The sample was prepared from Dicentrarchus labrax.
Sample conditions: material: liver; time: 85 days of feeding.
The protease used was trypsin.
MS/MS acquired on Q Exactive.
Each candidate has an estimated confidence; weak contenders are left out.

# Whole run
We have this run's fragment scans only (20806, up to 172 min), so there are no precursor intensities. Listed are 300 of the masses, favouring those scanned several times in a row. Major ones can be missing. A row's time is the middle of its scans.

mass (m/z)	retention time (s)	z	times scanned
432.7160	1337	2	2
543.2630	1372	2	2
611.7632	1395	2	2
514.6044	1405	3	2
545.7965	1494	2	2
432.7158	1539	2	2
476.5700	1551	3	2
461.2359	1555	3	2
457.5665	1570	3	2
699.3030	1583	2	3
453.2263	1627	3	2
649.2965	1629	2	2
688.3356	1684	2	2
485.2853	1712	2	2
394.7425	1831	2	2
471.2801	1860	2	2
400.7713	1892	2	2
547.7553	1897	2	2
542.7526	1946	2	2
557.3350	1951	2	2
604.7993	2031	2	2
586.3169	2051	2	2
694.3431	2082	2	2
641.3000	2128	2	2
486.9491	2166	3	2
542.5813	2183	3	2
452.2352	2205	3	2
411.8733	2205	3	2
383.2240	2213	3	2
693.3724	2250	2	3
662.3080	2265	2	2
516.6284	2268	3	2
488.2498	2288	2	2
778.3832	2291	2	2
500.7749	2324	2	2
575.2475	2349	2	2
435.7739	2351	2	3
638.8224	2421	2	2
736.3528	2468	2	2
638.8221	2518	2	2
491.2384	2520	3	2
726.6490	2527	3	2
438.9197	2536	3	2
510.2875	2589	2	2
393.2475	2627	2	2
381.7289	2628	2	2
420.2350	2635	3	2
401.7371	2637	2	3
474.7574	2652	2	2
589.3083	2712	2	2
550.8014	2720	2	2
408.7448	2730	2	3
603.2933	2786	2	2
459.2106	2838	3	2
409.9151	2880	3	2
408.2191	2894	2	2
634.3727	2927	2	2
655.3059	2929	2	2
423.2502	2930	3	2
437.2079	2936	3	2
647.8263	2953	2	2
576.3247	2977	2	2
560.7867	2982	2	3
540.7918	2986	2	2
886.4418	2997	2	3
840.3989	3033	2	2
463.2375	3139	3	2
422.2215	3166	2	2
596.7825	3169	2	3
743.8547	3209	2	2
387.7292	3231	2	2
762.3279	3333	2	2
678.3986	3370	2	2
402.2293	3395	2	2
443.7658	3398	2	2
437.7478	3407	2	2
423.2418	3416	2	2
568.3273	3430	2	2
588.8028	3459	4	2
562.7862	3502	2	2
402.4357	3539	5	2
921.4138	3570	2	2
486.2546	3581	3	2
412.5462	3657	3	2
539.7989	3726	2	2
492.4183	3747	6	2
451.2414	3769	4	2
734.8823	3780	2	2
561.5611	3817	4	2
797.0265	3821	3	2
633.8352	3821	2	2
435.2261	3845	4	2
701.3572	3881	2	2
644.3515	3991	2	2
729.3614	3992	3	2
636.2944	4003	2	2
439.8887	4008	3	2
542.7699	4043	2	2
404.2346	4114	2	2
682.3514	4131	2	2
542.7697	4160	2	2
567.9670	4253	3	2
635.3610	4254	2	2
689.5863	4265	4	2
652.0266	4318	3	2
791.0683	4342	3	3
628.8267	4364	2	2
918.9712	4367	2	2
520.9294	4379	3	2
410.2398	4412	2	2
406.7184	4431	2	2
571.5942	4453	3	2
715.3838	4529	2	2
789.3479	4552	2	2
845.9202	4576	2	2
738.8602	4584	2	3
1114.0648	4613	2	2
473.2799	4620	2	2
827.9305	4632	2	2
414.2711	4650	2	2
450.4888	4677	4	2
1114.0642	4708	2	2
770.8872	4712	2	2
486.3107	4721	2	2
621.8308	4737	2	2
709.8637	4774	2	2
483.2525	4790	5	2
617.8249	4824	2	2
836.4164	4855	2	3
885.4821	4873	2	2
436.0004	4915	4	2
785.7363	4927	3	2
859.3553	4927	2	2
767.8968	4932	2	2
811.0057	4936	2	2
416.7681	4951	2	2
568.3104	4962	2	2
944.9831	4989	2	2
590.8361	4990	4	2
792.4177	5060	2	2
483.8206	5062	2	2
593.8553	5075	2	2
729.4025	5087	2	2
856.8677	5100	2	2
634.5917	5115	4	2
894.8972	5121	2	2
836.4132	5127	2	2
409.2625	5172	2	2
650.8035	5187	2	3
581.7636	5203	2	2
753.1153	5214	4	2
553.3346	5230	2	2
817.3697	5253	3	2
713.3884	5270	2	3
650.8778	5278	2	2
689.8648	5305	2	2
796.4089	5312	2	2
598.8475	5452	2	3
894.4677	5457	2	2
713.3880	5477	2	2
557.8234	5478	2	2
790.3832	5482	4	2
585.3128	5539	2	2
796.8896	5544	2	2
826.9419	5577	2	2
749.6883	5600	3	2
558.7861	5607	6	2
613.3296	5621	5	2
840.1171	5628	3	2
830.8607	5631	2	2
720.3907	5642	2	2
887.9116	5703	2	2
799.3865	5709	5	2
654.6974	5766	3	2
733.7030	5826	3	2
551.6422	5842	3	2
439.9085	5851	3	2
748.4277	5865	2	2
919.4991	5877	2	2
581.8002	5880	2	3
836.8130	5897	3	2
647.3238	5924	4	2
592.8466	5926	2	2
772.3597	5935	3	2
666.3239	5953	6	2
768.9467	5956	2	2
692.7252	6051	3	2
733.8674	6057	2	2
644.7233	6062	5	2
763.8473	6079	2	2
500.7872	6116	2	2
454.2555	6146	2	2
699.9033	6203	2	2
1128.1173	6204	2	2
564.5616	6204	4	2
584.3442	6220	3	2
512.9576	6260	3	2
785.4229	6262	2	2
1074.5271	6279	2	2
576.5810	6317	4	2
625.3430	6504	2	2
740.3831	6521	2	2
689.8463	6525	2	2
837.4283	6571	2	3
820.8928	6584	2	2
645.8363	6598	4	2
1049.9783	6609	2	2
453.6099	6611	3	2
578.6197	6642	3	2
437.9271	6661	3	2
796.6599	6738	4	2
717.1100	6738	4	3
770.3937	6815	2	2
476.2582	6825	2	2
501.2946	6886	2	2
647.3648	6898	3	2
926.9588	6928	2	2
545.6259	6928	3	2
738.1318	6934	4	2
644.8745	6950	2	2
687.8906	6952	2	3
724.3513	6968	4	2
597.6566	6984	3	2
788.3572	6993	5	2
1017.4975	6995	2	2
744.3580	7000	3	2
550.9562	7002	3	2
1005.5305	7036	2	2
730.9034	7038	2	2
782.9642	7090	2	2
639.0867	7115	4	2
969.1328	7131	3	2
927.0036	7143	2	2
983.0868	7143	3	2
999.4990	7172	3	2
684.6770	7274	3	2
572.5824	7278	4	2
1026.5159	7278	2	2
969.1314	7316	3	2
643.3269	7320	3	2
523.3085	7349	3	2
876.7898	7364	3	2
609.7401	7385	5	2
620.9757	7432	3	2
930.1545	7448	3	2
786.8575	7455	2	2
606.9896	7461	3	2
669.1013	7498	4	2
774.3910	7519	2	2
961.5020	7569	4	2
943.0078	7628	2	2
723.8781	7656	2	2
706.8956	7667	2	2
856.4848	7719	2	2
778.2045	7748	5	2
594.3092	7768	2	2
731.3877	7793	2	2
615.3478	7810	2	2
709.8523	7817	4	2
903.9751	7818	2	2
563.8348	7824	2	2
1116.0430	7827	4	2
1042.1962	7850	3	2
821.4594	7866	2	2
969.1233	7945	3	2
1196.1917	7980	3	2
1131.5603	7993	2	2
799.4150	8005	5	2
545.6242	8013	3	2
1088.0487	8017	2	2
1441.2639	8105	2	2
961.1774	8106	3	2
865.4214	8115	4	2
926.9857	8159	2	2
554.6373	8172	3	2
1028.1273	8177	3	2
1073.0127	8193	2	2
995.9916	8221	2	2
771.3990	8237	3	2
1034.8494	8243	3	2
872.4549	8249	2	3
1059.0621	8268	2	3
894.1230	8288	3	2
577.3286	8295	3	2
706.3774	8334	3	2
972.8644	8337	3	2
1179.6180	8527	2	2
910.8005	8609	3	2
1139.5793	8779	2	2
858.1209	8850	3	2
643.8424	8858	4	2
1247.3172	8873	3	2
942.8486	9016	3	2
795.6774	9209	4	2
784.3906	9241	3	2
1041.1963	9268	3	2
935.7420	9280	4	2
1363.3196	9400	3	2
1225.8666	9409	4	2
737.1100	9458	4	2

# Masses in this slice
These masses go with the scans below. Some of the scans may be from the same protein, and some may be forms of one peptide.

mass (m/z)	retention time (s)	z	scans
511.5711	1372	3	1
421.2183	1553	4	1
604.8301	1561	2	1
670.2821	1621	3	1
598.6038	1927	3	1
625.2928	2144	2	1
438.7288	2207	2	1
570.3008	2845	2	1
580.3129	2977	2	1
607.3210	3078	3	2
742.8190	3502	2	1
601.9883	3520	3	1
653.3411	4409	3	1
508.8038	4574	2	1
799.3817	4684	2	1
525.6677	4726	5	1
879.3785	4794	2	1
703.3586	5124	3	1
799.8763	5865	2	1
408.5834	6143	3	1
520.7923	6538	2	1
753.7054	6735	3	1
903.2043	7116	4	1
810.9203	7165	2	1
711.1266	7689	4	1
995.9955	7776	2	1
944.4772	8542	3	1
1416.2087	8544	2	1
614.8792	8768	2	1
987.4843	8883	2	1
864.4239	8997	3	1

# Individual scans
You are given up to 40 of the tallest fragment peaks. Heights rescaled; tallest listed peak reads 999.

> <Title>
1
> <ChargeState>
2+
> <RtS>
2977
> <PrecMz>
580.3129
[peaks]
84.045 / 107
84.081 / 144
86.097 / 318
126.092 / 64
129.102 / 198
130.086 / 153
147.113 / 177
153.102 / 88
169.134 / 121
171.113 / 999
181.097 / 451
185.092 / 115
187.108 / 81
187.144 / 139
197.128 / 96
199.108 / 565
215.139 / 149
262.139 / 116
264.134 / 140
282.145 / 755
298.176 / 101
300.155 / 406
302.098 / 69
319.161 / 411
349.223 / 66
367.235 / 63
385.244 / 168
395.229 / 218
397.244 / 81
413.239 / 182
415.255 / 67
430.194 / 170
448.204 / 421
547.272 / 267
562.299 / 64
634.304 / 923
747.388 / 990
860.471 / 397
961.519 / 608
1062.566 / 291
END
Identified fragments: 84.045 = Imm-E-18; 84.081 = Imm-K-17; 86.097 = Imm-L/I; 129.102 = y1-18; 130.086 = y1-17; 147.113 = y1; 171.113 = a2; 181.097 = b2-18; 187.108 = internal-SV; 187.144 = internal-TI-28; 197.128 = internal-TI-18; 199.108 = b2; 215.139 = internal-TI; 262.139 = y2; 282.145 = b3-18; 300.155 = b3; 302.098 = internal-EGD; 319.161 = y3; 385.244 = a4; 395.229 = b4-18; 413.239 = b4; 415.255 = internal-TIIS; 430.194 = y4-18; 448.204 = y4; 547.272 = y5; 634.304 = y6; 747.388 = y7; 860.471 = y8; 961.519 = y9; 1062.566 = y10
Likeliest peptide: PTTIISVEGDK 99%

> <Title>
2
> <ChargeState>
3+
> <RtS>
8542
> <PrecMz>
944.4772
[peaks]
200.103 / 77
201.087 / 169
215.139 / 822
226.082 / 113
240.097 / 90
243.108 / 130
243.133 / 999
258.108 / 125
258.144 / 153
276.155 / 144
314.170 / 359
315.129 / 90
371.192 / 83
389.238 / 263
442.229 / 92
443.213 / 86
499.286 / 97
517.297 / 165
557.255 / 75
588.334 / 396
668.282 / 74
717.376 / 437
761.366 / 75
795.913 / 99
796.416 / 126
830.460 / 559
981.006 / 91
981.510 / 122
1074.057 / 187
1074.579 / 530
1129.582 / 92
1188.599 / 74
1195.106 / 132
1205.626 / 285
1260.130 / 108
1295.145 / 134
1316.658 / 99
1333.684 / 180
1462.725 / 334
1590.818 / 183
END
Identified fragments: 200.103 = internal-AQ; 201.087 = internal-EA; 215.139 = a2; 240.097 = internal-EQ-18; 243.108 = internal-NQ; 243.133 = b2; 258.108 = internal-EQ; 258.144 = y2-18; 276.155 = y2; 314.170 = b3; 315.129 = internal-AEN; 371.192 = internal-EQL; 389.238 = y3; 442.229 = internal-LEAQ; 443.213 = b4; 499.286 = y4-18; 517.297 = y4; 557.255 = b5; 588.334 = y5; 668.282 = b6-17; 717.376 = y6; 795.913 = y13^2; 796.416 = y13^2 13C; 830.460 = y7; 981.006 = y16^2; 981.510 = y16^2 13C; 1074.057 = y18^2; 1074.579 = y9; 1188.599 = y10-17; 1195.106 = y20^2; 1205.626 = y10; 1295.145 = y22^2; 1316.658 = y11-17; 1333.684 = y11; 1462.725 = y12; 1590.818 = y13
Likeliest peptide: LEAENQSVEQLKEQMMLLEAQLEK 99%

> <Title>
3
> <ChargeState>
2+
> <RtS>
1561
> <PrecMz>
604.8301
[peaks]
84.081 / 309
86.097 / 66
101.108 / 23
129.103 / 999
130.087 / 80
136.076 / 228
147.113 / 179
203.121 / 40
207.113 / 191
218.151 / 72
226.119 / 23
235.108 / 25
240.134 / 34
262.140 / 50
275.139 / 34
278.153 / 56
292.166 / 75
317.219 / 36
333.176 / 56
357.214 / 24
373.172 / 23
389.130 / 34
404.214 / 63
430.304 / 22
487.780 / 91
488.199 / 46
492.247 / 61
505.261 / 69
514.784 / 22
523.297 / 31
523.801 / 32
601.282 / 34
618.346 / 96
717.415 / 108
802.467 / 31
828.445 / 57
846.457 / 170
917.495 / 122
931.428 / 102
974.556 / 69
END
Identified fragments: 84.081 = Imm-K-17; 86.097 = Imm-L/I; 101.108 = Imm-K; 129.103 = y1-18; 130.087 = y1-17; 136.076 = Imm-Y; 147.113 = y1; 207.113 = a2; 235.108 = b2; 262.140 = y2; 292.166 = internal-YK; 333.176 = y3; 357.214 = internal-KEV; 404.214 = y4; 487.780 = y9^2; 492.247 = b4; 505.261 = y5; 618.346 = y6; 717.415 = y7; 828.445 = y8-18; 846.457 = y8; 974.556 = y9
Likeliest peptide: AYKEVLTAADK 99%

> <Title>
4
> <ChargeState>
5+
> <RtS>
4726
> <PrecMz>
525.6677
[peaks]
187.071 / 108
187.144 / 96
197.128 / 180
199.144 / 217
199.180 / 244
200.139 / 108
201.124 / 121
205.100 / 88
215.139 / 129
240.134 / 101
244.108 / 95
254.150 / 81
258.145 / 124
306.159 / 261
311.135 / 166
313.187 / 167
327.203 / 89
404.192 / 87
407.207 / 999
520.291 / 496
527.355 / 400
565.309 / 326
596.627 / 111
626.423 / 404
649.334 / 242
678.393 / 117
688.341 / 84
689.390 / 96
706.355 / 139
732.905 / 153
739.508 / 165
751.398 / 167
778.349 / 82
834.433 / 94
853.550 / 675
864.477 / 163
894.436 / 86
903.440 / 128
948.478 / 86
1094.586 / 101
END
Identified fragments: 306.159 = y2; 311.135 = b3-18; 407.207 = y3; 520.291 = y4; 649.334 = y5; 688.341 = y6-18; 706.355 = y6; 894.436 = b15-18^2; 903.440 = b15^2
Likeliest peptide: EAQAHKEELEQVREQLGEITMR 90%

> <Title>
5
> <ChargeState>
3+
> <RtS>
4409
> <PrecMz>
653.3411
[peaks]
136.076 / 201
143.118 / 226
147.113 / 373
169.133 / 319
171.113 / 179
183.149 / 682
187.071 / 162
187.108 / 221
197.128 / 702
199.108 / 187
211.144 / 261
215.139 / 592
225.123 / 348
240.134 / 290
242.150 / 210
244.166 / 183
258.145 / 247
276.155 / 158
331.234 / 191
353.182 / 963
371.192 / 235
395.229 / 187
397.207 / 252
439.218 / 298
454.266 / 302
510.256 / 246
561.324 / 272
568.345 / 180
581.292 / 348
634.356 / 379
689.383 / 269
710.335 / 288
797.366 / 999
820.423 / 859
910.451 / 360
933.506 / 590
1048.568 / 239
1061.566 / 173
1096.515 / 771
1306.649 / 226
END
Identified fragments: 136.076 = Imm-Y; 147.113 = y1; 240.134 = b2-18; 258.145 = b2; 276.155 = y2; 395.229 = internal-PTPV; 397.207 = internal-PIGE; 439.218 = y3; 510.256 = y4; 581.292 = y5; 634.356 = b6-18; 710.335 = y6; 797.366 = y7; 910.451 = y8; 1048.568 = b10; 1096.515 = y10; 1306.649 = y12
Likeliest peptide: EKPTPVPIGELSEAAYEK 99%

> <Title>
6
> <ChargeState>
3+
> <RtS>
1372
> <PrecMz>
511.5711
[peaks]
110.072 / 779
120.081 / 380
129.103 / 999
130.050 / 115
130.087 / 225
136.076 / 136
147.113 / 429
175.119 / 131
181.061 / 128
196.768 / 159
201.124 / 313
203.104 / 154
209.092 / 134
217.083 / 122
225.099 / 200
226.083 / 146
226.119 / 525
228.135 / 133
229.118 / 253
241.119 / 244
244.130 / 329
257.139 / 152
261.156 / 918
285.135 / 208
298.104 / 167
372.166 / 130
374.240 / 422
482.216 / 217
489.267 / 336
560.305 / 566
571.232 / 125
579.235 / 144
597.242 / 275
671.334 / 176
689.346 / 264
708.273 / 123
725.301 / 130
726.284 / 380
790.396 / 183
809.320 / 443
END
Identified fragments: 110.072 = Imm-H; 120.081 = Imm-F; 129.103 = y1-18; 130.087 = y1-17; 147.113 = y1; 201.124 = internal-DI-28; 217.083 = internal-SE; 225.099 = b2-18; 226.083 = b2-17; 228.135 = internal-IN; 229.118 = internal-DI; 244.130 = y2-17; 257.139 = internal-FH-28; 261.156 = y2; 285.135 = internal-FH; 372.166 = internal-FHS; 374.240 = y3; 489.267 = y4; 560.305 = y5; 571.232 = b10-18^2; 597.242 = b5-17; 671.334 = y6-18; 689.346 = y6; 725.301 = b6-18; 726.284 = b6-17; 790.396 = y7
Likeliest peptide: QNFHSETEADINK 99%

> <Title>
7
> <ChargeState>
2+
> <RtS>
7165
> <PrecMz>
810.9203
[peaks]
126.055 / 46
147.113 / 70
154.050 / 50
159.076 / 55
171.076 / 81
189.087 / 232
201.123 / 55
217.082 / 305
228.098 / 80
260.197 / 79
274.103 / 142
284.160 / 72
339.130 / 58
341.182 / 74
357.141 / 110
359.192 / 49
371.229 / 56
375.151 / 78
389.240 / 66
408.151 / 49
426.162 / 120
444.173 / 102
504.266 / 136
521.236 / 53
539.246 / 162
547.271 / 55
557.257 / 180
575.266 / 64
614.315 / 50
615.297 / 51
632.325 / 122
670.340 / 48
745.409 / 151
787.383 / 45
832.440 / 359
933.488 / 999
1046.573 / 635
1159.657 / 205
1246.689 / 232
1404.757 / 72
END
Identified fragments: 147.113 = y1; 159.076 = internal-GT; 189.087 = a2; 201.123 = internal-SL; 217.082 = b2; 260.197 = y2; 274.103 = b3; 357.141 = b4-18; 359.192 = internal-GTSL; 371.229 = y3-18; 375.151 = b4; 389.240 = y3; 444.173 = b5-18; 504.266 = y4; 547.271 = a6; 557.257 = b6-18; 575.266 = b6; 614.315 = y5-18; 615.297 = y5-17; 632.325 = y5; 670.340 = b7-18; 745.409 = y6; 832.440 = y7; 933.488 = y8; 1046.573 = y9; 1159.657 = y10; 1246.689 = y11; 1404.757 = y13
Likeliest peptide: SEGTSLITSLQDELK 99%

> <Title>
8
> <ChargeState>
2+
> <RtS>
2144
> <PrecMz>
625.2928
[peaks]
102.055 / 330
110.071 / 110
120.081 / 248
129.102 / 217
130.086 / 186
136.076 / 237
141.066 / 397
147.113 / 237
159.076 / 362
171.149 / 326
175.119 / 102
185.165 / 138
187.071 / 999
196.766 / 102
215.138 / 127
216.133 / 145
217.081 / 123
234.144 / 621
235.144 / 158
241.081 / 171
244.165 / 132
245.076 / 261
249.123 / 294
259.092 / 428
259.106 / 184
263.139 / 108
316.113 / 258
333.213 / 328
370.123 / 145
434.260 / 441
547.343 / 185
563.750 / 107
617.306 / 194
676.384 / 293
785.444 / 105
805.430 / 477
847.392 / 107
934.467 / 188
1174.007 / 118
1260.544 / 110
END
Identified fragments: 102.055 = Imm-E; 129.102 = y1-18; 130.086 = y1-17; 147.113 = y1; 159.076 = a2; 187.071 = b2; 215.138 = internal-LT; 216.133 = y2-18; 217.081 = internal-DE-28; 234.144 = y2; 241.081 = internal-EE-18; 245.076 = internal-DE; 259.092 = internal-EE; 316.113 = b3; 333.213 = y3; 434.260 = y4; 547.343 = y5; 676.384 = y6; 805.430 = y7; 934.467 = y8
Likeliest peptide: ADEEEELTVSK 99%

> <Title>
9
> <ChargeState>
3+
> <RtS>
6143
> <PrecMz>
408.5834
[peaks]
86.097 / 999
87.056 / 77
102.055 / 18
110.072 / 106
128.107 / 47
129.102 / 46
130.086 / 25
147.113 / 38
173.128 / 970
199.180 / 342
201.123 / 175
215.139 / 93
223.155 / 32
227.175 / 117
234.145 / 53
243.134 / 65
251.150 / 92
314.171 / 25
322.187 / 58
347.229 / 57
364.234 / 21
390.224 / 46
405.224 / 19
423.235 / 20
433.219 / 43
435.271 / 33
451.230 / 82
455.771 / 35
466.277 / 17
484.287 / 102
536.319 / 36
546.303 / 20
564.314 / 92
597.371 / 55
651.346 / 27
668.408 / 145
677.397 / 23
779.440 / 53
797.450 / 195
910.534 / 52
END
Identified fragments: 86.097 = Imm-L/I; 102.055 = Imm-E; 110.072 = Imm-H; 129.102 = y1-18; 130.086 = y1-17; 147.113 = y1; 173.128 = a2; 199.180 = internal-LL-28; 201.123 = b2; 215.139 = internal-LE-28; 223.155 = internal-LH-28; 227.175 = internal-LL; 234.145 = y2; 243.134 = internal-LE; 251.150 = internal-LH; 314.171 = internal-LEA; 322.187 = internal-ALH; 347.229 = y3; 364.234 = internal-LHL; 390.224 = y7-18^2; 435.271 = internal-ALHL; 451.230 = internal-EALH; 455.771 = y8^2; 466.277 = y4-18; 484.287 = y4; 597.371 = y5; 668.408 = y6; 779.440 = y7-18; 797.450 = y7; 910.534 = y8
Likeliest peptide: SLLLEALHLSK 99%

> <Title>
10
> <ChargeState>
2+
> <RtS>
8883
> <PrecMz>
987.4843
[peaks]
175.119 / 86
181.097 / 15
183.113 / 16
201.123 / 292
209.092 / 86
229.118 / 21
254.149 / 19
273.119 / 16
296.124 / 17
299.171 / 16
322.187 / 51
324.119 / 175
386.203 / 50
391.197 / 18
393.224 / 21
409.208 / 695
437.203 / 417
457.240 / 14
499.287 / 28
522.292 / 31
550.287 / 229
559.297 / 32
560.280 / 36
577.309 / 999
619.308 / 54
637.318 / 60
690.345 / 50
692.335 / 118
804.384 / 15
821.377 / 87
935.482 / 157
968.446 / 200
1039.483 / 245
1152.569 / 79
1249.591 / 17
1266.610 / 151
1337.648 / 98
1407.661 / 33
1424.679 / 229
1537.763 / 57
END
Identified fragments: 175.119 = y1; 181.097 = a2; 183.113 = internal-LS-18; 201.123 = internal-LS; 209.092 = b2; 229.118 = internal-DI; 273.119 = internal-SAN; 296.124 = a3; 299.171 = internal-ANL; 322.187 = y2; 324.119 = b3; 386.203 = internal-LSAN; 393.224 = y3; 409.208 = a4; 437.203 = b4; 522.292 = a5; 550.287 = b5; 559.297 = y5-18; 560.280 = y5-17; 577.309 = y5; 619.308 = b6-18; 637.318 = b6; 690.345 = b7-18; 692.335 = y6; 804.384 = b8-18; 821.377 = y7; 935.482 = b9; 968.446 = y8; 1039.483 = y9; 1152.569 = y10; 1249.591 = y11-17; 1266.610 = y11; 1337.648 = y12; 1407.661 = y13-17; 1424.679 = y13; 1537.763 = y14
Likeliest peptide: (-17.03)-QPDILSANLAFEDPSAFR 99%

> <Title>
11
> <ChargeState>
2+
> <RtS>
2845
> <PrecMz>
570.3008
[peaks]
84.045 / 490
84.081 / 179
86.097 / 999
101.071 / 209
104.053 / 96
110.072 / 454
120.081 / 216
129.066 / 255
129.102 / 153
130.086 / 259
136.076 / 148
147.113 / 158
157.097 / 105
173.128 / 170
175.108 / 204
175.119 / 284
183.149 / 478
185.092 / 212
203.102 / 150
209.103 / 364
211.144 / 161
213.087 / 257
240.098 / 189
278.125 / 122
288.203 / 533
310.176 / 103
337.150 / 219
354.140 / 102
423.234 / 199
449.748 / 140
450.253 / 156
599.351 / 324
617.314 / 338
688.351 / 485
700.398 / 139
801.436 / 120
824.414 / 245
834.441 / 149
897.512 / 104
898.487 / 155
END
Identified fragments: 84.081 = Imm-K-17; 86.097 = Imm-L/I; 129.102 = y1-18; 130.086 = y1-17; 136.076 = Imm-Y; 147.113 = y1; 175.108 = a2; 185.092 = b2-18; 203.102 = b2; 310.176 = y2; 824.414 = y8
Likeliest peptide: TTIGVDGSVYK 90%

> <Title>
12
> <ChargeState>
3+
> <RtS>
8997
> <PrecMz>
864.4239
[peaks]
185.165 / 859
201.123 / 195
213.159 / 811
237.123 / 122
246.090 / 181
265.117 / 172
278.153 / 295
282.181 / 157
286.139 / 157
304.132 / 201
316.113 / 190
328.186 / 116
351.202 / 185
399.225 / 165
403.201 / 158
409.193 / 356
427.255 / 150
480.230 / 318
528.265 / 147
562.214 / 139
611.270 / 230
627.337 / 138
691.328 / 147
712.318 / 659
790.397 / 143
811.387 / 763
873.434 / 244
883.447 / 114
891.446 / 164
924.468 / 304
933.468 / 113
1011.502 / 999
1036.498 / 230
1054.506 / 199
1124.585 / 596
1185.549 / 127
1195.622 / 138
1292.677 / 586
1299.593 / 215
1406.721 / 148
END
Identified fragments: 185.165 = a2; 201.123 = internal-LS; 213.159 = b2; 237.123 = internal-YT-28; 246.090 = internal-MN; 265.117 = internal-YT; 278.153 = y2; 282.181 = internal-PAL; 286.139 = internal-VDA; 304.132 = internal-TMA; 316.113 = internal-DAE; 328.186 = internal-LVD; 399.225 = internal-LVDA; 403.201 = internal-VTMA; 409.193 = y3; 427.255 = b4; 480.230 = y4; 611.270 = y5; 627.337 = b6; 712.318 = y6; 790.397 = b7; 811.387 = y7; 873.434 = b8-18; 891.446 = b8; 924.468 = y8; 1011.502 = y9; 1036.498 = b9-18; 1054.506 = b9; 1124.585 = y10; 1185.549 = b10; 1195.622 = y11; 1292.677 = y12; 1299.593 = b11; 1406.721 = y13
Likeliest peptide: VLVDAEYTYMNPALSLVTMAMMK 99%

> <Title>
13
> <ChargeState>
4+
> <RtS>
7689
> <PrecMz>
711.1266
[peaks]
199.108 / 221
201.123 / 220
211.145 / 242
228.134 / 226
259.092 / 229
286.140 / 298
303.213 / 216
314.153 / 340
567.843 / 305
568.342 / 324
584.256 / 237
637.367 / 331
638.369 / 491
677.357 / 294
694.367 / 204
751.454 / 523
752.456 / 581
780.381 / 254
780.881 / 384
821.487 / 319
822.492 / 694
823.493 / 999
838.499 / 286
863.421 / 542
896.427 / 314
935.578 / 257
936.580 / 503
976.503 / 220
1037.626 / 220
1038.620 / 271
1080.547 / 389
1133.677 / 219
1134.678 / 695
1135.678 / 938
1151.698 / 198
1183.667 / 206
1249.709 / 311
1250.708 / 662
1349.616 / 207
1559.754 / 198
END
Identified fragments: 303.213 = y2; 314.153 = b3-18; 677.357 = y6; 780.381 = y14^2; 780.881 = y14^2 13C; 863.421 = y8; 976.503 = y9; 1183.667 = b11; 1349.616 = y12; 1559.754 = y14
Likeliest peptide: MSLLGLRPMLAVPIEEDLGESTGEKR 90%

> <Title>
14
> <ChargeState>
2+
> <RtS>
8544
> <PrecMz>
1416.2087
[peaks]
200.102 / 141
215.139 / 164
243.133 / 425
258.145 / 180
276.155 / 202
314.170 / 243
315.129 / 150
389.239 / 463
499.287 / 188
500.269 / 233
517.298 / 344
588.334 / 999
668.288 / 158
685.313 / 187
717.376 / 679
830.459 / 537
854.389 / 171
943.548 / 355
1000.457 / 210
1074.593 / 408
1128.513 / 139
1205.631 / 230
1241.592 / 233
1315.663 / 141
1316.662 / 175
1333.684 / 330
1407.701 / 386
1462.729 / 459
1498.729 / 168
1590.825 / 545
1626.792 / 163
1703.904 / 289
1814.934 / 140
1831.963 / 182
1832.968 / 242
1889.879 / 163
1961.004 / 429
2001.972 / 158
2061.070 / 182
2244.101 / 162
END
Same neutral mass as scan 2, in a different charge state and at about the same time. Recurring here: that scan's y5, y6, y7, y9, y10, y11, y12 and y13.
Identified fragments: 200.102 = internal-AQ; 215.139 = a2; 243.133 = b2; 258.145 = y2-18; 276.155 = y2; 314.170 = b3; 315.129 = internal-AEN; 389.239 = y3; 499.287 = y4-18; 500.269 = y4-17; 517.298 = y4; 588.334 = y5; 668.288 = b6-17; 685.313 = b6; 717.376 = y6; 830.459 = y7; 854.389 = b8-17; 943.548 = y8; 1000.457 = b9; 1074.593 = y9; 1128.513 = b10; 1205.631 = y10; 1241.592 = b11; 1315.663 = y11-18; 1316.662 = y11-17; 1333.684 = y11; 1407.701 = prec-17^2; 1462.729 = y12; 1498.729 = b13; 1590.825 = y13; 1626.792 = b14; 1703.904 = y14; 1814.934 = y15-17; 1831.963 = y15; 1832.968 = y15 13C; 1961.004 = y16; 2001.972 = b17; 2244.101 = b19
Likeliest peptide: LEAENQSVEQLKEQMMLLEAQLEK 99%

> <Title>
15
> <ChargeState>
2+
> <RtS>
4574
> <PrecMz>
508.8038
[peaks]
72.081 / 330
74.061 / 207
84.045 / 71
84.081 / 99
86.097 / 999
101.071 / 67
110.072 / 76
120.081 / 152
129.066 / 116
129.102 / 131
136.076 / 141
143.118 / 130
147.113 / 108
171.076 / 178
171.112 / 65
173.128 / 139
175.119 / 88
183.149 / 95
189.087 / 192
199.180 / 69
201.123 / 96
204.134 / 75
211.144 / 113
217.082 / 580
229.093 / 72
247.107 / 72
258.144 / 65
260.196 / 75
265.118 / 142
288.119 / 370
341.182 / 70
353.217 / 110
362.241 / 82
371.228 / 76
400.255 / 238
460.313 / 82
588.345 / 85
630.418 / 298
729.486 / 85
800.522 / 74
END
Identified fragments: 72.081 = Imm-V; 74.061 = a1; 84.081 = Imm-K-17; 86.097 = Imm-L/I; 129.102 = y1-18; 143.118 = internal-AV-28; 147.113 = y1; 171.112 = internal-AV; 173.128 = internal-IS-28; 189.087 = a2; 201.123 = internal-IS; 217.082 = b2; 258.144 = internal-GIS; 260.196 = y2; 288.119 = b3; 371.228 = internal-GISL; 460.313 = y4; 630.418 = y6; 729.486 = y7; 800.522 = y8
Likeliest peptide: TDAVGISLIK 99%

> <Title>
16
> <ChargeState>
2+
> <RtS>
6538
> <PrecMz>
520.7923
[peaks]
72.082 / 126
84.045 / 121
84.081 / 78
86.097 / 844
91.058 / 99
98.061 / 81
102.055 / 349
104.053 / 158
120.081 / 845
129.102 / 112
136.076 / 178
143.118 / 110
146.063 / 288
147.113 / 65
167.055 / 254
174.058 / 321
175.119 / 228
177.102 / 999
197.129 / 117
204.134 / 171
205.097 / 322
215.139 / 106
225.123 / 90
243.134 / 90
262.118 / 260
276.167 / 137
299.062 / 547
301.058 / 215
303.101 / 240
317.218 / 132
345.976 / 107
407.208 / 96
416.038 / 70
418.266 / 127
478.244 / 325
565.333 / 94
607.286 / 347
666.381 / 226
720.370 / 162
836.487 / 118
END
Identified fragments: 84.081 = Imm-K-17; 86.097 = Imm-L/I; 120.081 = Imm-F; 129.102 = y1-18; 147.113 = y1; 177.102 = a2; 197.129 = internal-LT-18; 204.134 = y2; 205.097 = b2; 215.139 = internal-LT; 262.118 = b3; 317.218 = y3; 418.266 = y4; 565.333 = y5; 666.381 = y6; 836.487 = y8
Likeliest peptide: GFGLTFTLGK 99%

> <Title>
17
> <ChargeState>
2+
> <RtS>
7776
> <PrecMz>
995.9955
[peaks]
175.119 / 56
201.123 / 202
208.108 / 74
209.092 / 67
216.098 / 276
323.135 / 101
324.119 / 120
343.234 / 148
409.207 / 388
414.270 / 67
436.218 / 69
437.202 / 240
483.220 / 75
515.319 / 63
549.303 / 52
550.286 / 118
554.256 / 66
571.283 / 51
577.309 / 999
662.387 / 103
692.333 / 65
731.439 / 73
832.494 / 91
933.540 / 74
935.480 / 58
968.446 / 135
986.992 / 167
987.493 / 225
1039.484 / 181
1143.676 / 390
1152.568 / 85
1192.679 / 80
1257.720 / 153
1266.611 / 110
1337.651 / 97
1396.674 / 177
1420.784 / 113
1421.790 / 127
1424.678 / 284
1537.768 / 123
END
Relative to scan 10, the neutral mass is about 17.02 Da heavier. Shared peaks include scan 10's y6, y8, y9, y10, y11, y12, y13 and y14.
Identified fragments: 175.119 = y1; 201.123 = internal-LS; 208.108 = b2-18; 209.092 = b2-17; 323.135 = b3-18; 324.119 = b3-17; 436.218 = b4-18; 437.202 = b4-17; 549.303 = b5-18; 550.286 = b5-17; 577.309 = y5; 692.333 = y6; 935.480 = b9-17; 968.446 = y8; 986.992 = prec-18^2; 987.493 = prec-17^2; 1039.484 = y9; 1152.568 = y10; 1266.611 = y11; 1337.651 = y12; 1396.674 = b13-18; 1424.678 = y13; 1537.768 = y14
Likeliest peptide: QPDILSANLAFEDPSAFR 99%

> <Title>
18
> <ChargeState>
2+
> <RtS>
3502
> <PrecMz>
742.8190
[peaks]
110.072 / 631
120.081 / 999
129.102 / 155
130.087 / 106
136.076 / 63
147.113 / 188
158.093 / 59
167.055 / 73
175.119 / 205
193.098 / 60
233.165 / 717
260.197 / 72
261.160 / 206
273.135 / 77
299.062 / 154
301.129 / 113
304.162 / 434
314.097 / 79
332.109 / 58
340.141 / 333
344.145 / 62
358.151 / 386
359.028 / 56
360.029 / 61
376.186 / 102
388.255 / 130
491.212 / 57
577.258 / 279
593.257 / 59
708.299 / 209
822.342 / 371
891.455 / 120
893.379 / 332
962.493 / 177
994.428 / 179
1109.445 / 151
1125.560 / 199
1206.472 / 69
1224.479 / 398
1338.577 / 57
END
Identified fragments: 120.081 = Imm-F; 158.093 = y1-17; 175.119 = y1; 233.165 = a2; 261.160 = b2; 304.162 = y2; 314.097 = internal-DDT-18; 332.109 = internal-DDT; 344.145 = internal-LDD; 376.186 = b3; 491.212 = b4; 577.258 = y5; 708.299 = y6; 822.342 = y7; 893.379 = y8; 994.428 = y9; 1109.445 = y10; 1206.472 = y11-18; 1224.479 = y11
Likeliest peptide: FLDDTANMSADER 99%
Another precursor seems to contribute: GYHYATC(+57.02)LEGALK, 2+, precursor 741.86. Ions: 147.113 = y1; 260.197 = y2; 358.151 = b3; 388.255 = y4; 891.455 = y8; 962.493 = y9; 1125.560 = y10

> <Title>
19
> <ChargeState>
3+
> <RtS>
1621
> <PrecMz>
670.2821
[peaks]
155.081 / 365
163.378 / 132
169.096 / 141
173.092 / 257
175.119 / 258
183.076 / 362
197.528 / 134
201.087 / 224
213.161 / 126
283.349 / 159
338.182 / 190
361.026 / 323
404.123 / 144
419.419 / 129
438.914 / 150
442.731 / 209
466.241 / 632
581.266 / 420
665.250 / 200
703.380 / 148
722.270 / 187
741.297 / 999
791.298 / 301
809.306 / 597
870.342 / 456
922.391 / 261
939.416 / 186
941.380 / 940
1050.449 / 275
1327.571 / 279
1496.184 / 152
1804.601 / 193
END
Identified fragments: 173.092 = a2; 175.119 = y1; 183.076 = b2-18; 201.087 = b2; 338.182 = y2; 404.123 = internal-C(+57.02)DQ; 466.241 = y3; 581.266 = y4; 665.250 = b6-18; 722.270 = b7-18; 741.297 = y5; 809.306 = b8-18; 870.342 = y6; 922.391 = b9-18; 941.380 = y7; 1050.449 = b10-18
Likeliest peptide: EAEESHGSLQAEC(+57.02)DQYR 99%

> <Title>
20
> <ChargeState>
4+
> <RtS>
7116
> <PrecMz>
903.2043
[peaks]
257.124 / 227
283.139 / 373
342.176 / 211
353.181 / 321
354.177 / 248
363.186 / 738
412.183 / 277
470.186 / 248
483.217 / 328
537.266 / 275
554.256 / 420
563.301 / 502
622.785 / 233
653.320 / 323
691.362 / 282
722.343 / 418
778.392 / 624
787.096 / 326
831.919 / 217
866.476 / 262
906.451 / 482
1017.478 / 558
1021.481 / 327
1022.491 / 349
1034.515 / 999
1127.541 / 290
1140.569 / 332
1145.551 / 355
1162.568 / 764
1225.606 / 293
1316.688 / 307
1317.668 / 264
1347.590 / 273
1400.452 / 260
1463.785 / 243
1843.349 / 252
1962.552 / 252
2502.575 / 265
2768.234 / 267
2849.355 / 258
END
Identified fragments: 257.124 = internal-QQ; 283.139 = b3; 342.176 = internal-NLN; 363.186 = y3; 412.183 = b4; 483.217 = b5; 554.256 = b6; 563.301 = y5; 653.320 = b7; 691.362 = y6; 778.392 = y7; 906.451 = y8; 1017.478 = y9-17; 1034.515 = y9; 1145.551 = y10-17; 1162.568 = y10
Likeliest peptide: GPQEAAVYTQQIHQLQSNLNNLQQQSQSLSEK 90%

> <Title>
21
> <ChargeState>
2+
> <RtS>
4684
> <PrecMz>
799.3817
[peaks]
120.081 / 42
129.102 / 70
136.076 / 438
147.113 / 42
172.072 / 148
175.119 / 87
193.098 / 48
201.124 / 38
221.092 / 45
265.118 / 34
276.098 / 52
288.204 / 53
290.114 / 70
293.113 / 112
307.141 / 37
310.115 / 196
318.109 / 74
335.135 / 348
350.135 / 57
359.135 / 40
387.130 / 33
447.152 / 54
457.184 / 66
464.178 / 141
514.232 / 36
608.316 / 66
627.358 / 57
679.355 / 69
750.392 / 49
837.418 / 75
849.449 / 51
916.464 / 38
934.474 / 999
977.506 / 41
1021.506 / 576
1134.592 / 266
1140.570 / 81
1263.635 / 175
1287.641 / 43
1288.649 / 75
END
Identified fragments: 120.081 = Imm-F; 136.076 = Imm-Y; 172.072 = b2; 175.119 = y1; 193.098 = internal-GY-28; 201.124 = internal-LS; 221.092 = internal-GY; 265.118 = internal-YE-28; 293.113 = internal-YE; 307.141 = a3; 318.109 = b3-17; 335.135 = b3; 350.135 = internal-GYE; 447.152 = b4-17; 464.178 = b4; 608.316 = y5; 679.355 = y6; 750.392 = y7; 837.418 = y8; 916.464 = y9-18; 934.474 = y9; 1021.506 = y10; 1134.592 = y11; 1263.635 = y12
Likeliest peptide: NGYELSPSAAANFTR 99%

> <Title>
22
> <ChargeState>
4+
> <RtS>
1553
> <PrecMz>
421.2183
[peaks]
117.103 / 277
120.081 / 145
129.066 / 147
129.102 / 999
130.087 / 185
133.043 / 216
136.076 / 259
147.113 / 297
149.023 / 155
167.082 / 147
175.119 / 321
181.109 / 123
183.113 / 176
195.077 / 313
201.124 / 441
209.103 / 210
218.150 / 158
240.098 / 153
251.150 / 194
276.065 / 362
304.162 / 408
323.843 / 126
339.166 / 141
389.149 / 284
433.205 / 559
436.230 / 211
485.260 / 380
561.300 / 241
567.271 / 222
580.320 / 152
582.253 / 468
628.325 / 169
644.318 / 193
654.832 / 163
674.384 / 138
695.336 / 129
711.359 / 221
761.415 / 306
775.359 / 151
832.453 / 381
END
Identified fragments: 175.119 = y1; 240.098 = b2-18; 304.162 = y2; 323.843 = y8^3; 339.166 = b3-18; 433.205 = y3; 485.260 = y8^2; 561.300 = y4; 582.253 = b5-18; 654.832 = y11-17^2; 674.384 = y5; 695.336 = b6-18; 761.415 = y6; 832.453 = y7
Likeliest peptide: QEVQDLHASLKEER 99%

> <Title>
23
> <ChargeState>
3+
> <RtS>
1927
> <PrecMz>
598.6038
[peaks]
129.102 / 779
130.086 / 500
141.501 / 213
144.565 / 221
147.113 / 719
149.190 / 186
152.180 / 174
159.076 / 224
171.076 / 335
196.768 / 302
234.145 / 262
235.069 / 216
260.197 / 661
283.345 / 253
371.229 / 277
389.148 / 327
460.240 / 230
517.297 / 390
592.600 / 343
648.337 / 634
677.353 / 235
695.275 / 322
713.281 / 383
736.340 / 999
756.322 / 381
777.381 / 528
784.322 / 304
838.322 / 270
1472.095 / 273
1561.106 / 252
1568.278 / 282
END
Identified fragments: 129.102 = y1-18; 130.086 = y1-17; 147.113 = y1; 159.076 = internal-AS; 260.197 = y2; 371.229 = y3-17; 389.148 = internal-MEQ; 517.297 = y4; 592.600 = prec-18^3; 648.337 = y5; 713.281 = b6-17; 777.381 = y6; 784.322 = b7-17
Likeliest peptide: QSDNREASEEMEQLK 90%

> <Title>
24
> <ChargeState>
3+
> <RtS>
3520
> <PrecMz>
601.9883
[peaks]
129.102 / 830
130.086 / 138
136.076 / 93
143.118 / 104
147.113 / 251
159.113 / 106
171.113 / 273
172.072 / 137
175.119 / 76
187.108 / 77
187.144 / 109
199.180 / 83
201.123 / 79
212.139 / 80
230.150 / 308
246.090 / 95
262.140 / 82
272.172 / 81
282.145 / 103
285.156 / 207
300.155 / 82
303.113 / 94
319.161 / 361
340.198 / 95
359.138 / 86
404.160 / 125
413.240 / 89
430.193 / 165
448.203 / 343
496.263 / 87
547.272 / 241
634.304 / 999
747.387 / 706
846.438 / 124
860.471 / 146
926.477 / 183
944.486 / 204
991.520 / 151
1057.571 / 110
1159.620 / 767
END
Compared with scan 1, this peptide measures about 644.33 Da heavier. Recurring here: scan 1's y1, y2, y3, y4, y5, y6, y7 and y8. Moved by the same mass: that scan's b3 to 944.486 (b9 here), b4 to 1057.571 (b10 here).
Identified fragments: 129.102 = y1-18; 130.086 = y1-17; 143.118 = a2; 147.113 = y1; 159.113 = internal-SV-28; 171.113 = b2; 172.072 = internal-GN; 187.108 = internal-SV; 201.123 = internal-IS; 212.139 = internal-TK-18; 230.150 = internal-TK; 246.090 = internal-NM; 262.140 = y2; 282.145 = internal-PTT-18; 285.156 = b3; 300.155 = internal-PTT; 303.113 = internal-GNM; 319.161 = y3; 404.160 = internal-GNMT; 413.240 = internal-PTTI; 430.193 = y4-18; 448.203 = y4; 547.272 = y5; 634.304 = y6; 747.387 = y7; 860.471 = y8; 926.477 = b9-18; 944.486 = b9; 1057.571 = b10; 1159.620 = y11
Likeliest peptide: IGNMTKPTTIISVEGDK 99%

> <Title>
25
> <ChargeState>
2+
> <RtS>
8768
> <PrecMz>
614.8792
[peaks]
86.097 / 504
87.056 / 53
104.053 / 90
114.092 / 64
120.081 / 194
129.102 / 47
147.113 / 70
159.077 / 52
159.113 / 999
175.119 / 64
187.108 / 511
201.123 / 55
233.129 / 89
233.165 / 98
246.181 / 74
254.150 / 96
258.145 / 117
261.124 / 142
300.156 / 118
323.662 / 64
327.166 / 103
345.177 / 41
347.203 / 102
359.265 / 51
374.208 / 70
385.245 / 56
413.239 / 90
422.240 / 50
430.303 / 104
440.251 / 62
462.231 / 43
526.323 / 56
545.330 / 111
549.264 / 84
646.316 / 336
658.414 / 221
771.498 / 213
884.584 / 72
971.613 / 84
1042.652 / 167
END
Identified fragments: 86.097 = Imm-L/I; 129.102 = y1-18; 147.113 = y1; 159.077 = internal-AS; 159.113 = a2; 187.108 = b2; 201.123 = internal-SL; 246.181 = y2; 258.145 = b3; 300.156 = internal-LDA; 327.166 = b4-18; 345.177 = b4; 359.265 = y3; 385.245 = internal-ASLI; 413.239 = internal-ILDA; 430.303 = y4; 440.251 = b5-18; 545.330 = y5; 658.414 = y6; 771.498 = y7; 884.584 = y8; 971.613 = y9; 1042.652 = y10
Likeliest peptide: SVASLILDALVK 99%
Another precursor seems to contribute: LFPYIWEMLPSDATR, 3+, precursor 613.64. Ions: 175.119 = y1; 347.203 = y3; 462.231 = y4; 549.264 = y5; 646.316 = y6

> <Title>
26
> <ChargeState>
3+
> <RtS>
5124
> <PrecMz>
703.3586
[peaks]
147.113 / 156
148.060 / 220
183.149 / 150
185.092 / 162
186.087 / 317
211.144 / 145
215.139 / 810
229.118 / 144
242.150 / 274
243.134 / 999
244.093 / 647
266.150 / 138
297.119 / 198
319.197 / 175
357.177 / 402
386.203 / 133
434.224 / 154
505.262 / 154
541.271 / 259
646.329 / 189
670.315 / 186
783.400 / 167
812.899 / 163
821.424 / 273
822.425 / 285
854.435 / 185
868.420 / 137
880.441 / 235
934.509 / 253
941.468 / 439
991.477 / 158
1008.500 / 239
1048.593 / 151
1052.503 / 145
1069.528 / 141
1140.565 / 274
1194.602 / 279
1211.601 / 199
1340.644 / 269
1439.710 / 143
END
Identified fragments: 147.113 = y1; 186.087 = internal-QG; 215.139 = a2; 229.118 = internal-VE; 242.150 = internal-LQ; 243.134 = b2; 357.177 = internal-QVE; 386.203 = y3-18; 541.271 = y4; 670.315 = y5; 783.400 = y6; 812.899 = y15^2; 854.435 = y7; 868.420 = y16-17^2; 880.441 = b8-17; 941.468 = y8; 1052.503 = y9-17; 1069.528 = y9; 1140.565 = y10; 1211.601 = y11; 1340.644 = y12; 1439.710 = y13
Likeliest peptide: LELQGQVEAAQSALEHEQK 99%

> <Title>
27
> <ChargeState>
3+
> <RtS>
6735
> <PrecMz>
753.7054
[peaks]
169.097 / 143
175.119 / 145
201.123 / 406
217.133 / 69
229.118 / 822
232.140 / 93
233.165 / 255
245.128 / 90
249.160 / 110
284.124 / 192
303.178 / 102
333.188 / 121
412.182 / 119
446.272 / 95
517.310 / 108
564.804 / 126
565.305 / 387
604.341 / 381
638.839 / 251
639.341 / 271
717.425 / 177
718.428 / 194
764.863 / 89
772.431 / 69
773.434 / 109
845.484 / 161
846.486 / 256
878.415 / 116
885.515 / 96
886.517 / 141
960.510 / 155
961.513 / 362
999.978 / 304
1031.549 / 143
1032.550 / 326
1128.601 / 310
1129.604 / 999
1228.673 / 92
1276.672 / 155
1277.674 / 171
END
Identified fragments: 175.119 = y1; 233.165 = a2; 303.178 = y2; 878.415 = y14^2; 999.978 = y17^2
Likeliest peptide: FISGVVEGFYGRPWTMEQR 60%

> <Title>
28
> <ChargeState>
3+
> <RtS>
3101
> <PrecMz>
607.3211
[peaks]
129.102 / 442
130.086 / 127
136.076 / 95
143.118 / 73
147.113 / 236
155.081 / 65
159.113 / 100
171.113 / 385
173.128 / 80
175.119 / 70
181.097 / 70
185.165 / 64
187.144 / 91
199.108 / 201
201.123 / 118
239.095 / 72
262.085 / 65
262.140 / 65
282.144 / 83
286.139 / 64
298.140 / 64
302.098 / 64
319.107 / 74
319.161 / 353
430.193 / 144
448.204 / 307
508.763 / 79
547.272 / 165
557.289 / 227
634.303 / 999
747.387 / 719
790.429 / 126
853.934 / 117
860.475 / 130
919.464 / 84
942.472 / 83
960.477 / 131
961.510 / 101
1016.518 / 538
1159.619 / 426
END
Relative to scan 24, this peptide measures about 16.00 Da heavier. Recurring here: that scan's y2, y3, y4, y5, y6, y7, y8 and y11. Shifted by that mass: that scan's b9 to 960.477.
Identified fragments: 129.102 = y1-18; 130.086 = y1-17; 143.118 = a2; 147.113 = y1; 171.113 = b2; 173.128 = internal-IS-28; 181.097 = internal-PT-18; 199.108 = internal-PT; 201.123 = internal-IS; 262.085 = internal-NM(+15.99); 262.140 = y2; 286.139 = internal-VEG; 302.098 = internal-EGD; 319.107 = internal-GNM(+15.99); 319.161 = y3; 430.193 = y4-18; 448.204 = y4; 547.272 = y5; 634.303 = y6; 747.387 = y7; 853.934 = y16^2; 860.475 = y8; 942.472 = b9-18; 960.477 = b9; 961.510 = y9; 1159.619 = y11
Likeliest peptide: IGNM(+15.99)TKPTTIISVEGDK 99%

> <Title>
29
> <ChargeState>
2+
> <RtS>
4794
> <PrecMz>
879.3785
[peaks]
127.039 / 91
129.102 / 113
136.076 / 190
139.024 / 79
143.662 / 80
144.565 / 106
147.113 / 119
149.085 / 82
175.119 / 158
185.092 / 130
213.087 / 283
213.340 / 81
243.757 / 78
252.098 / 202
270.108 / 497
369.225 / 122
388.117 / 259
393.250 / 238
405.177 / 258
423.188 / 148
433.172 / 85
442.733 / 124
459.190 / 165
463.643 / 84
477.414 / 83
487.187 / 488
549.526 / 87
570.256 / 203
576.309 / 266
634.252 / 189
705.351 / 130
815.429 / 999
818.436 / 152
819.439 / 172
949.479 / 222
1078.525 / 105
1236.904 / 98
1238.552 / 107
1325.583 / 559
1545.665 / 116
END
Identified fragments: 136.076 = Imm-Y; 175.119 = y1; 185.092 = a2; 213.087 = b2; 252.098 = b3-18; 270.108 = b3; 405.177 = a4; 433.172 = b4; 576.309 = y5; 705.351 = y6; 818.436 = y7; 949.479 = y8; 1078.525 = y9; 1238.552 = y10; 1325.583 = y11; 1545.665 = y13
Likeliest peptide: DPGYSC(+57.02)EMLESSVQR 99%

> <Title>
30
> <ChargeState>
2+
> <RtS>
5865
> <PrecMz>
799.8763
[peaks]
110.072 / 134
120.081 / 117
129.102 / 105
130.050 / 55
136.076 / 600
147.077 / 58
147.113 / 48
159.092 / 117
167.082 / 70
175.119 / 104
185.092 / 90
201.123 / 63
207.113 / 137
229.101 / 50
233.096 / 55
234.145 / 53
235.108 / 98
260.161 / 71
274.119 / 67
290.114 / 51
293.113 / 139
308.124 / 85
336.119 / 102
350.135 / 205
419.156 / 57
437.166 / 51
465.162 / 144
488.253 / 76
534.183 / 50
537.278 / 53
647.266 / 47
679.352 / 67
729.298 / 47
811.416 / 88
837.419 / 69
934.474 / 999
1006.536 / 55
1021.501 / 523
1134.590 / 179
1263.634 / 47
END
Compared with scan 21, the neutral mass is about 0.99 Da heavier. Recurring here: that scan's y1, y6, y8, y9, y10, y11 and y12. Shifted by that mass: scan 21's b3 to 336.119, b4 to 465.162.
Identified fragments: 120.081 = Imm-F; 136.076 = Imm-Y; 167.082 = internal-SP-18; 175.119 = y1; 185.092 = internal-SP; 201.123 = internal-LS; 293.113 = internal-YE; 308.124 = a3; 336.119 = b3; 350.135 = internal-GYE; 437.166 = a4; 465.162 = b4; 537.278 = y4; 647.266 = b6-18; 679.352 = y6; 837.419 = y8; 934.474 = y9; 1021.501 = y10; 1134.590 = y11; 1263.634 = y12
Likeliest peptide: N(+0.98)GYELSPSAAANFTR 95%

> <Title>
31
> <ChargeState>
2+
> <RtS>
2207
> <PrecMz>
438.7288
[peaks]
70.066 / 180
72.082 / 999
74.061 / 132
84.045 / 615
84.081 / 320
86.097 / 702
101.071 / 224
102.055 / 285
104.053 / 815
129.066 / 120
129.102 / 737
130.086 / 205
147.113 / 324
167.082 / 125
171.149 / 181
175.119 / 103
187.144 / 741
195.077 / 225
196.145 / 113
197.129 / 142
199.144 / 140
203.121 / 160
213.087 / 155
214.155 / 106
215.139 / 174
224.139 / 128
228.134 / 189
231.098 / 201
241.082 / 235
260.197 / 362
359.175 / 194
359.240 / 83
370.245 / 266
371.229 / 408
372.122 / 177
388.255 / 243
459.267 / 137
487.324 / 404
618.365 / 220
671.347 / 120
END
Identified fragments: 72.082 = Imm-V; 84.045 = Imm-E-18; 84.081 = Imm-K-17; 86.097 = Imm-L/I; 101.071 = Imm-Q; 102.055 = a1; 104.053 = Imm-M; 129.102 = y1-18; 130.086 = y1-17; 147.113 = y1; 228.134 = internal-VQ; 231.098 = a2; 241.082 = b2-18; 260.197 = y2; 359.175 = internal-MVQ; 370.245 = y3-18; 371.229 = y3-17; 372.122 = b3-18; 388.255 = y3; 487.324 = y4; 618.365 = y5
Likeliest peptide: EEMVQLK 99%

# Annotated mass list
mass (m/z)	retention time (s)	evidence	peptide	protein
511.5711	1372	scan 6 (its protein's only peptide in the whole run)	QNFHSETEADINK	Ferritin (A0A8P4GIV7) (rests on one peptide)
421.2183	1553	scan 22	QEVQDLHASLKEER	eea1
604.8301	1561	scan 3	AYKEVLTAADK	Cytochrome c oxidase subunit 4 (A0A8C4HR45)
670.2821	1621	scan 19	EAEESHGSLQAEC(+57.02)DQYR	Ribosome binding protein 1a (A0A8C4DB07)
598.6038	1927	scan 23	QSDNREASEEMEQLK	Ribosome binding protein 1a (A0A8C4DB07)
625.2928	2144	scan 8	ADEEEELTVSK	nap1l1
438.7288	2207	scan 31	EEMVQLK	Ribosome binding protein 1a (A0A8C4DB07)
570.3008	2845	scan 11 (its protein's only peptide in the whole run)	TTIGVDGSVYK	hk2 (rests on one peptide)
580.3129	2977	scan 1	PTTIISVEGDK	Cellular retinoic acid-binding protein 1 (A0A8C4EBW9)
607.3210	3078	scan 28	IGNM(+15.99)TKPTTIISVEGDK	Cellular retinoic acid-binding protein 1 (A0A8C4EBW9)
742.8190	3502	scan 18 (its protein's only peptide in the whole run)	FLDDTANMSADER	Ubiquitin carboxyl-terminal hydrolase (A0A8P4KJI1) (rests on one peptide)
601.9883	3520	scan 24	IGNMTKPTTIISVEGDK	Cellular retinoic acid-binding protein 1 (A0A8C4EBW9)
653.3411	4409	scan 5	EKPTPVPIGELSEAAYEK	fxn
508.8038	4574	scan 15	TDAVGISLIK	Glycerol-3-phosphate dehydrogenase [NAD(+)] (A0A8C4IJD5)
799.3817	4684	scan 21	NGYELSPSAAANFTR	beta 2
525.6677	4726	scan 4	EAQAHKEELEQVREQLGEITMR	Ribosome binding protein 1a (A0A8C4DB07)
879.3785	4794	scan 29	DPGYSC(+57.02)EMLESSVQR	ENOSF1
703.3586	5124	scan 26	LELQGQVEAAQSALEHEQK	eea1
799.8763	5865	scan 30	N(+0.98)GYELSPSAAANFTR	beta 2
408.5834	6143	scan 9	SLLLEALHLSK	PRODH2
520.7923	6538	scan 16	GFGLTFTLGK	ENOSF1
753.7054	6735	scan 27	FISGVVEGFYGRPWTMEQR (uncertain)	ogal, if the peptide is right
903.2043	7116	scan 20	GPQEAAVYTQQIHQLQSNLNNLQQQSQSLSEK	eea1
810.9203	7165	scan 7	SEGTSLITSLQDELK	Ribosome binding protein 1a (A0A8C4DB07)
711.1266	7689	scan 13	MSLLGLRPMLAVPIEEDLGESTGEKR	PRODH2
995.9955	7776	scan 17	QPDILSANLAFEDPSAFR	PRODH2
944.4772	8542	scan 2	LEAENQSVEQLKEQMMLLEAQLEK	Ribosome binding protein 1a (A0A8C4DB07)
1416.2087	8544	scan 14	LEAENQSVEQLKEQMMLLEAQLEK	Ribosome binding protein 1a (A0A8C4DB07)
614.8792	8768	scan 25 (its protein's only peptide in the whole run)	SVASLILDALVK	actr10 (rests on one peptide)
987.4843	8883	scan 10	(-17.03)-QPDILSANLAFEDPSAFR	PRODH2
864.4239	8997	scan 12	VLVDAEYTYMNPALSLVTMAMMK	PRODH2

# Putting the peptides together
- Scans 1, 24 and 28: 2 peptides of Cellular retinoic acid-binding protein 1 (A0A8C4EBW9). These scans cover residues 91-107 of its 191 residues.
- Scans 2, 4, 7, 14, 19, 23 and 31: 6 peptides of Ribosome binding protein 1a (A0A8C4DB07). These scans cover residues 742-756, 760-766, 877-893, 938-976 and 992-1013 of its 1160 residues.
- Scans 9, 10, 12, 13 and 17: 4 peptides of Proline dehydrogenase (PRODH2, E6ZH40). These scans cover residues 32-49, 119-144, 242-264 and 286-296 of its 462 residues.
- Scans 16 and 29: 2 peptides of Mitochondrial enolase superfamily member 1 (ENOSF1, E6ZJ39). These scans cover residues 48-57 and 408-422 of its 437 residues.
- Scans 20, 22 and 26: 3 peptides of Early endosome antigen 1 (eea1, A0A8C4NWS6). These scans cover residues 80-93, 268-299 and 1162-1180 of its 1400 residues.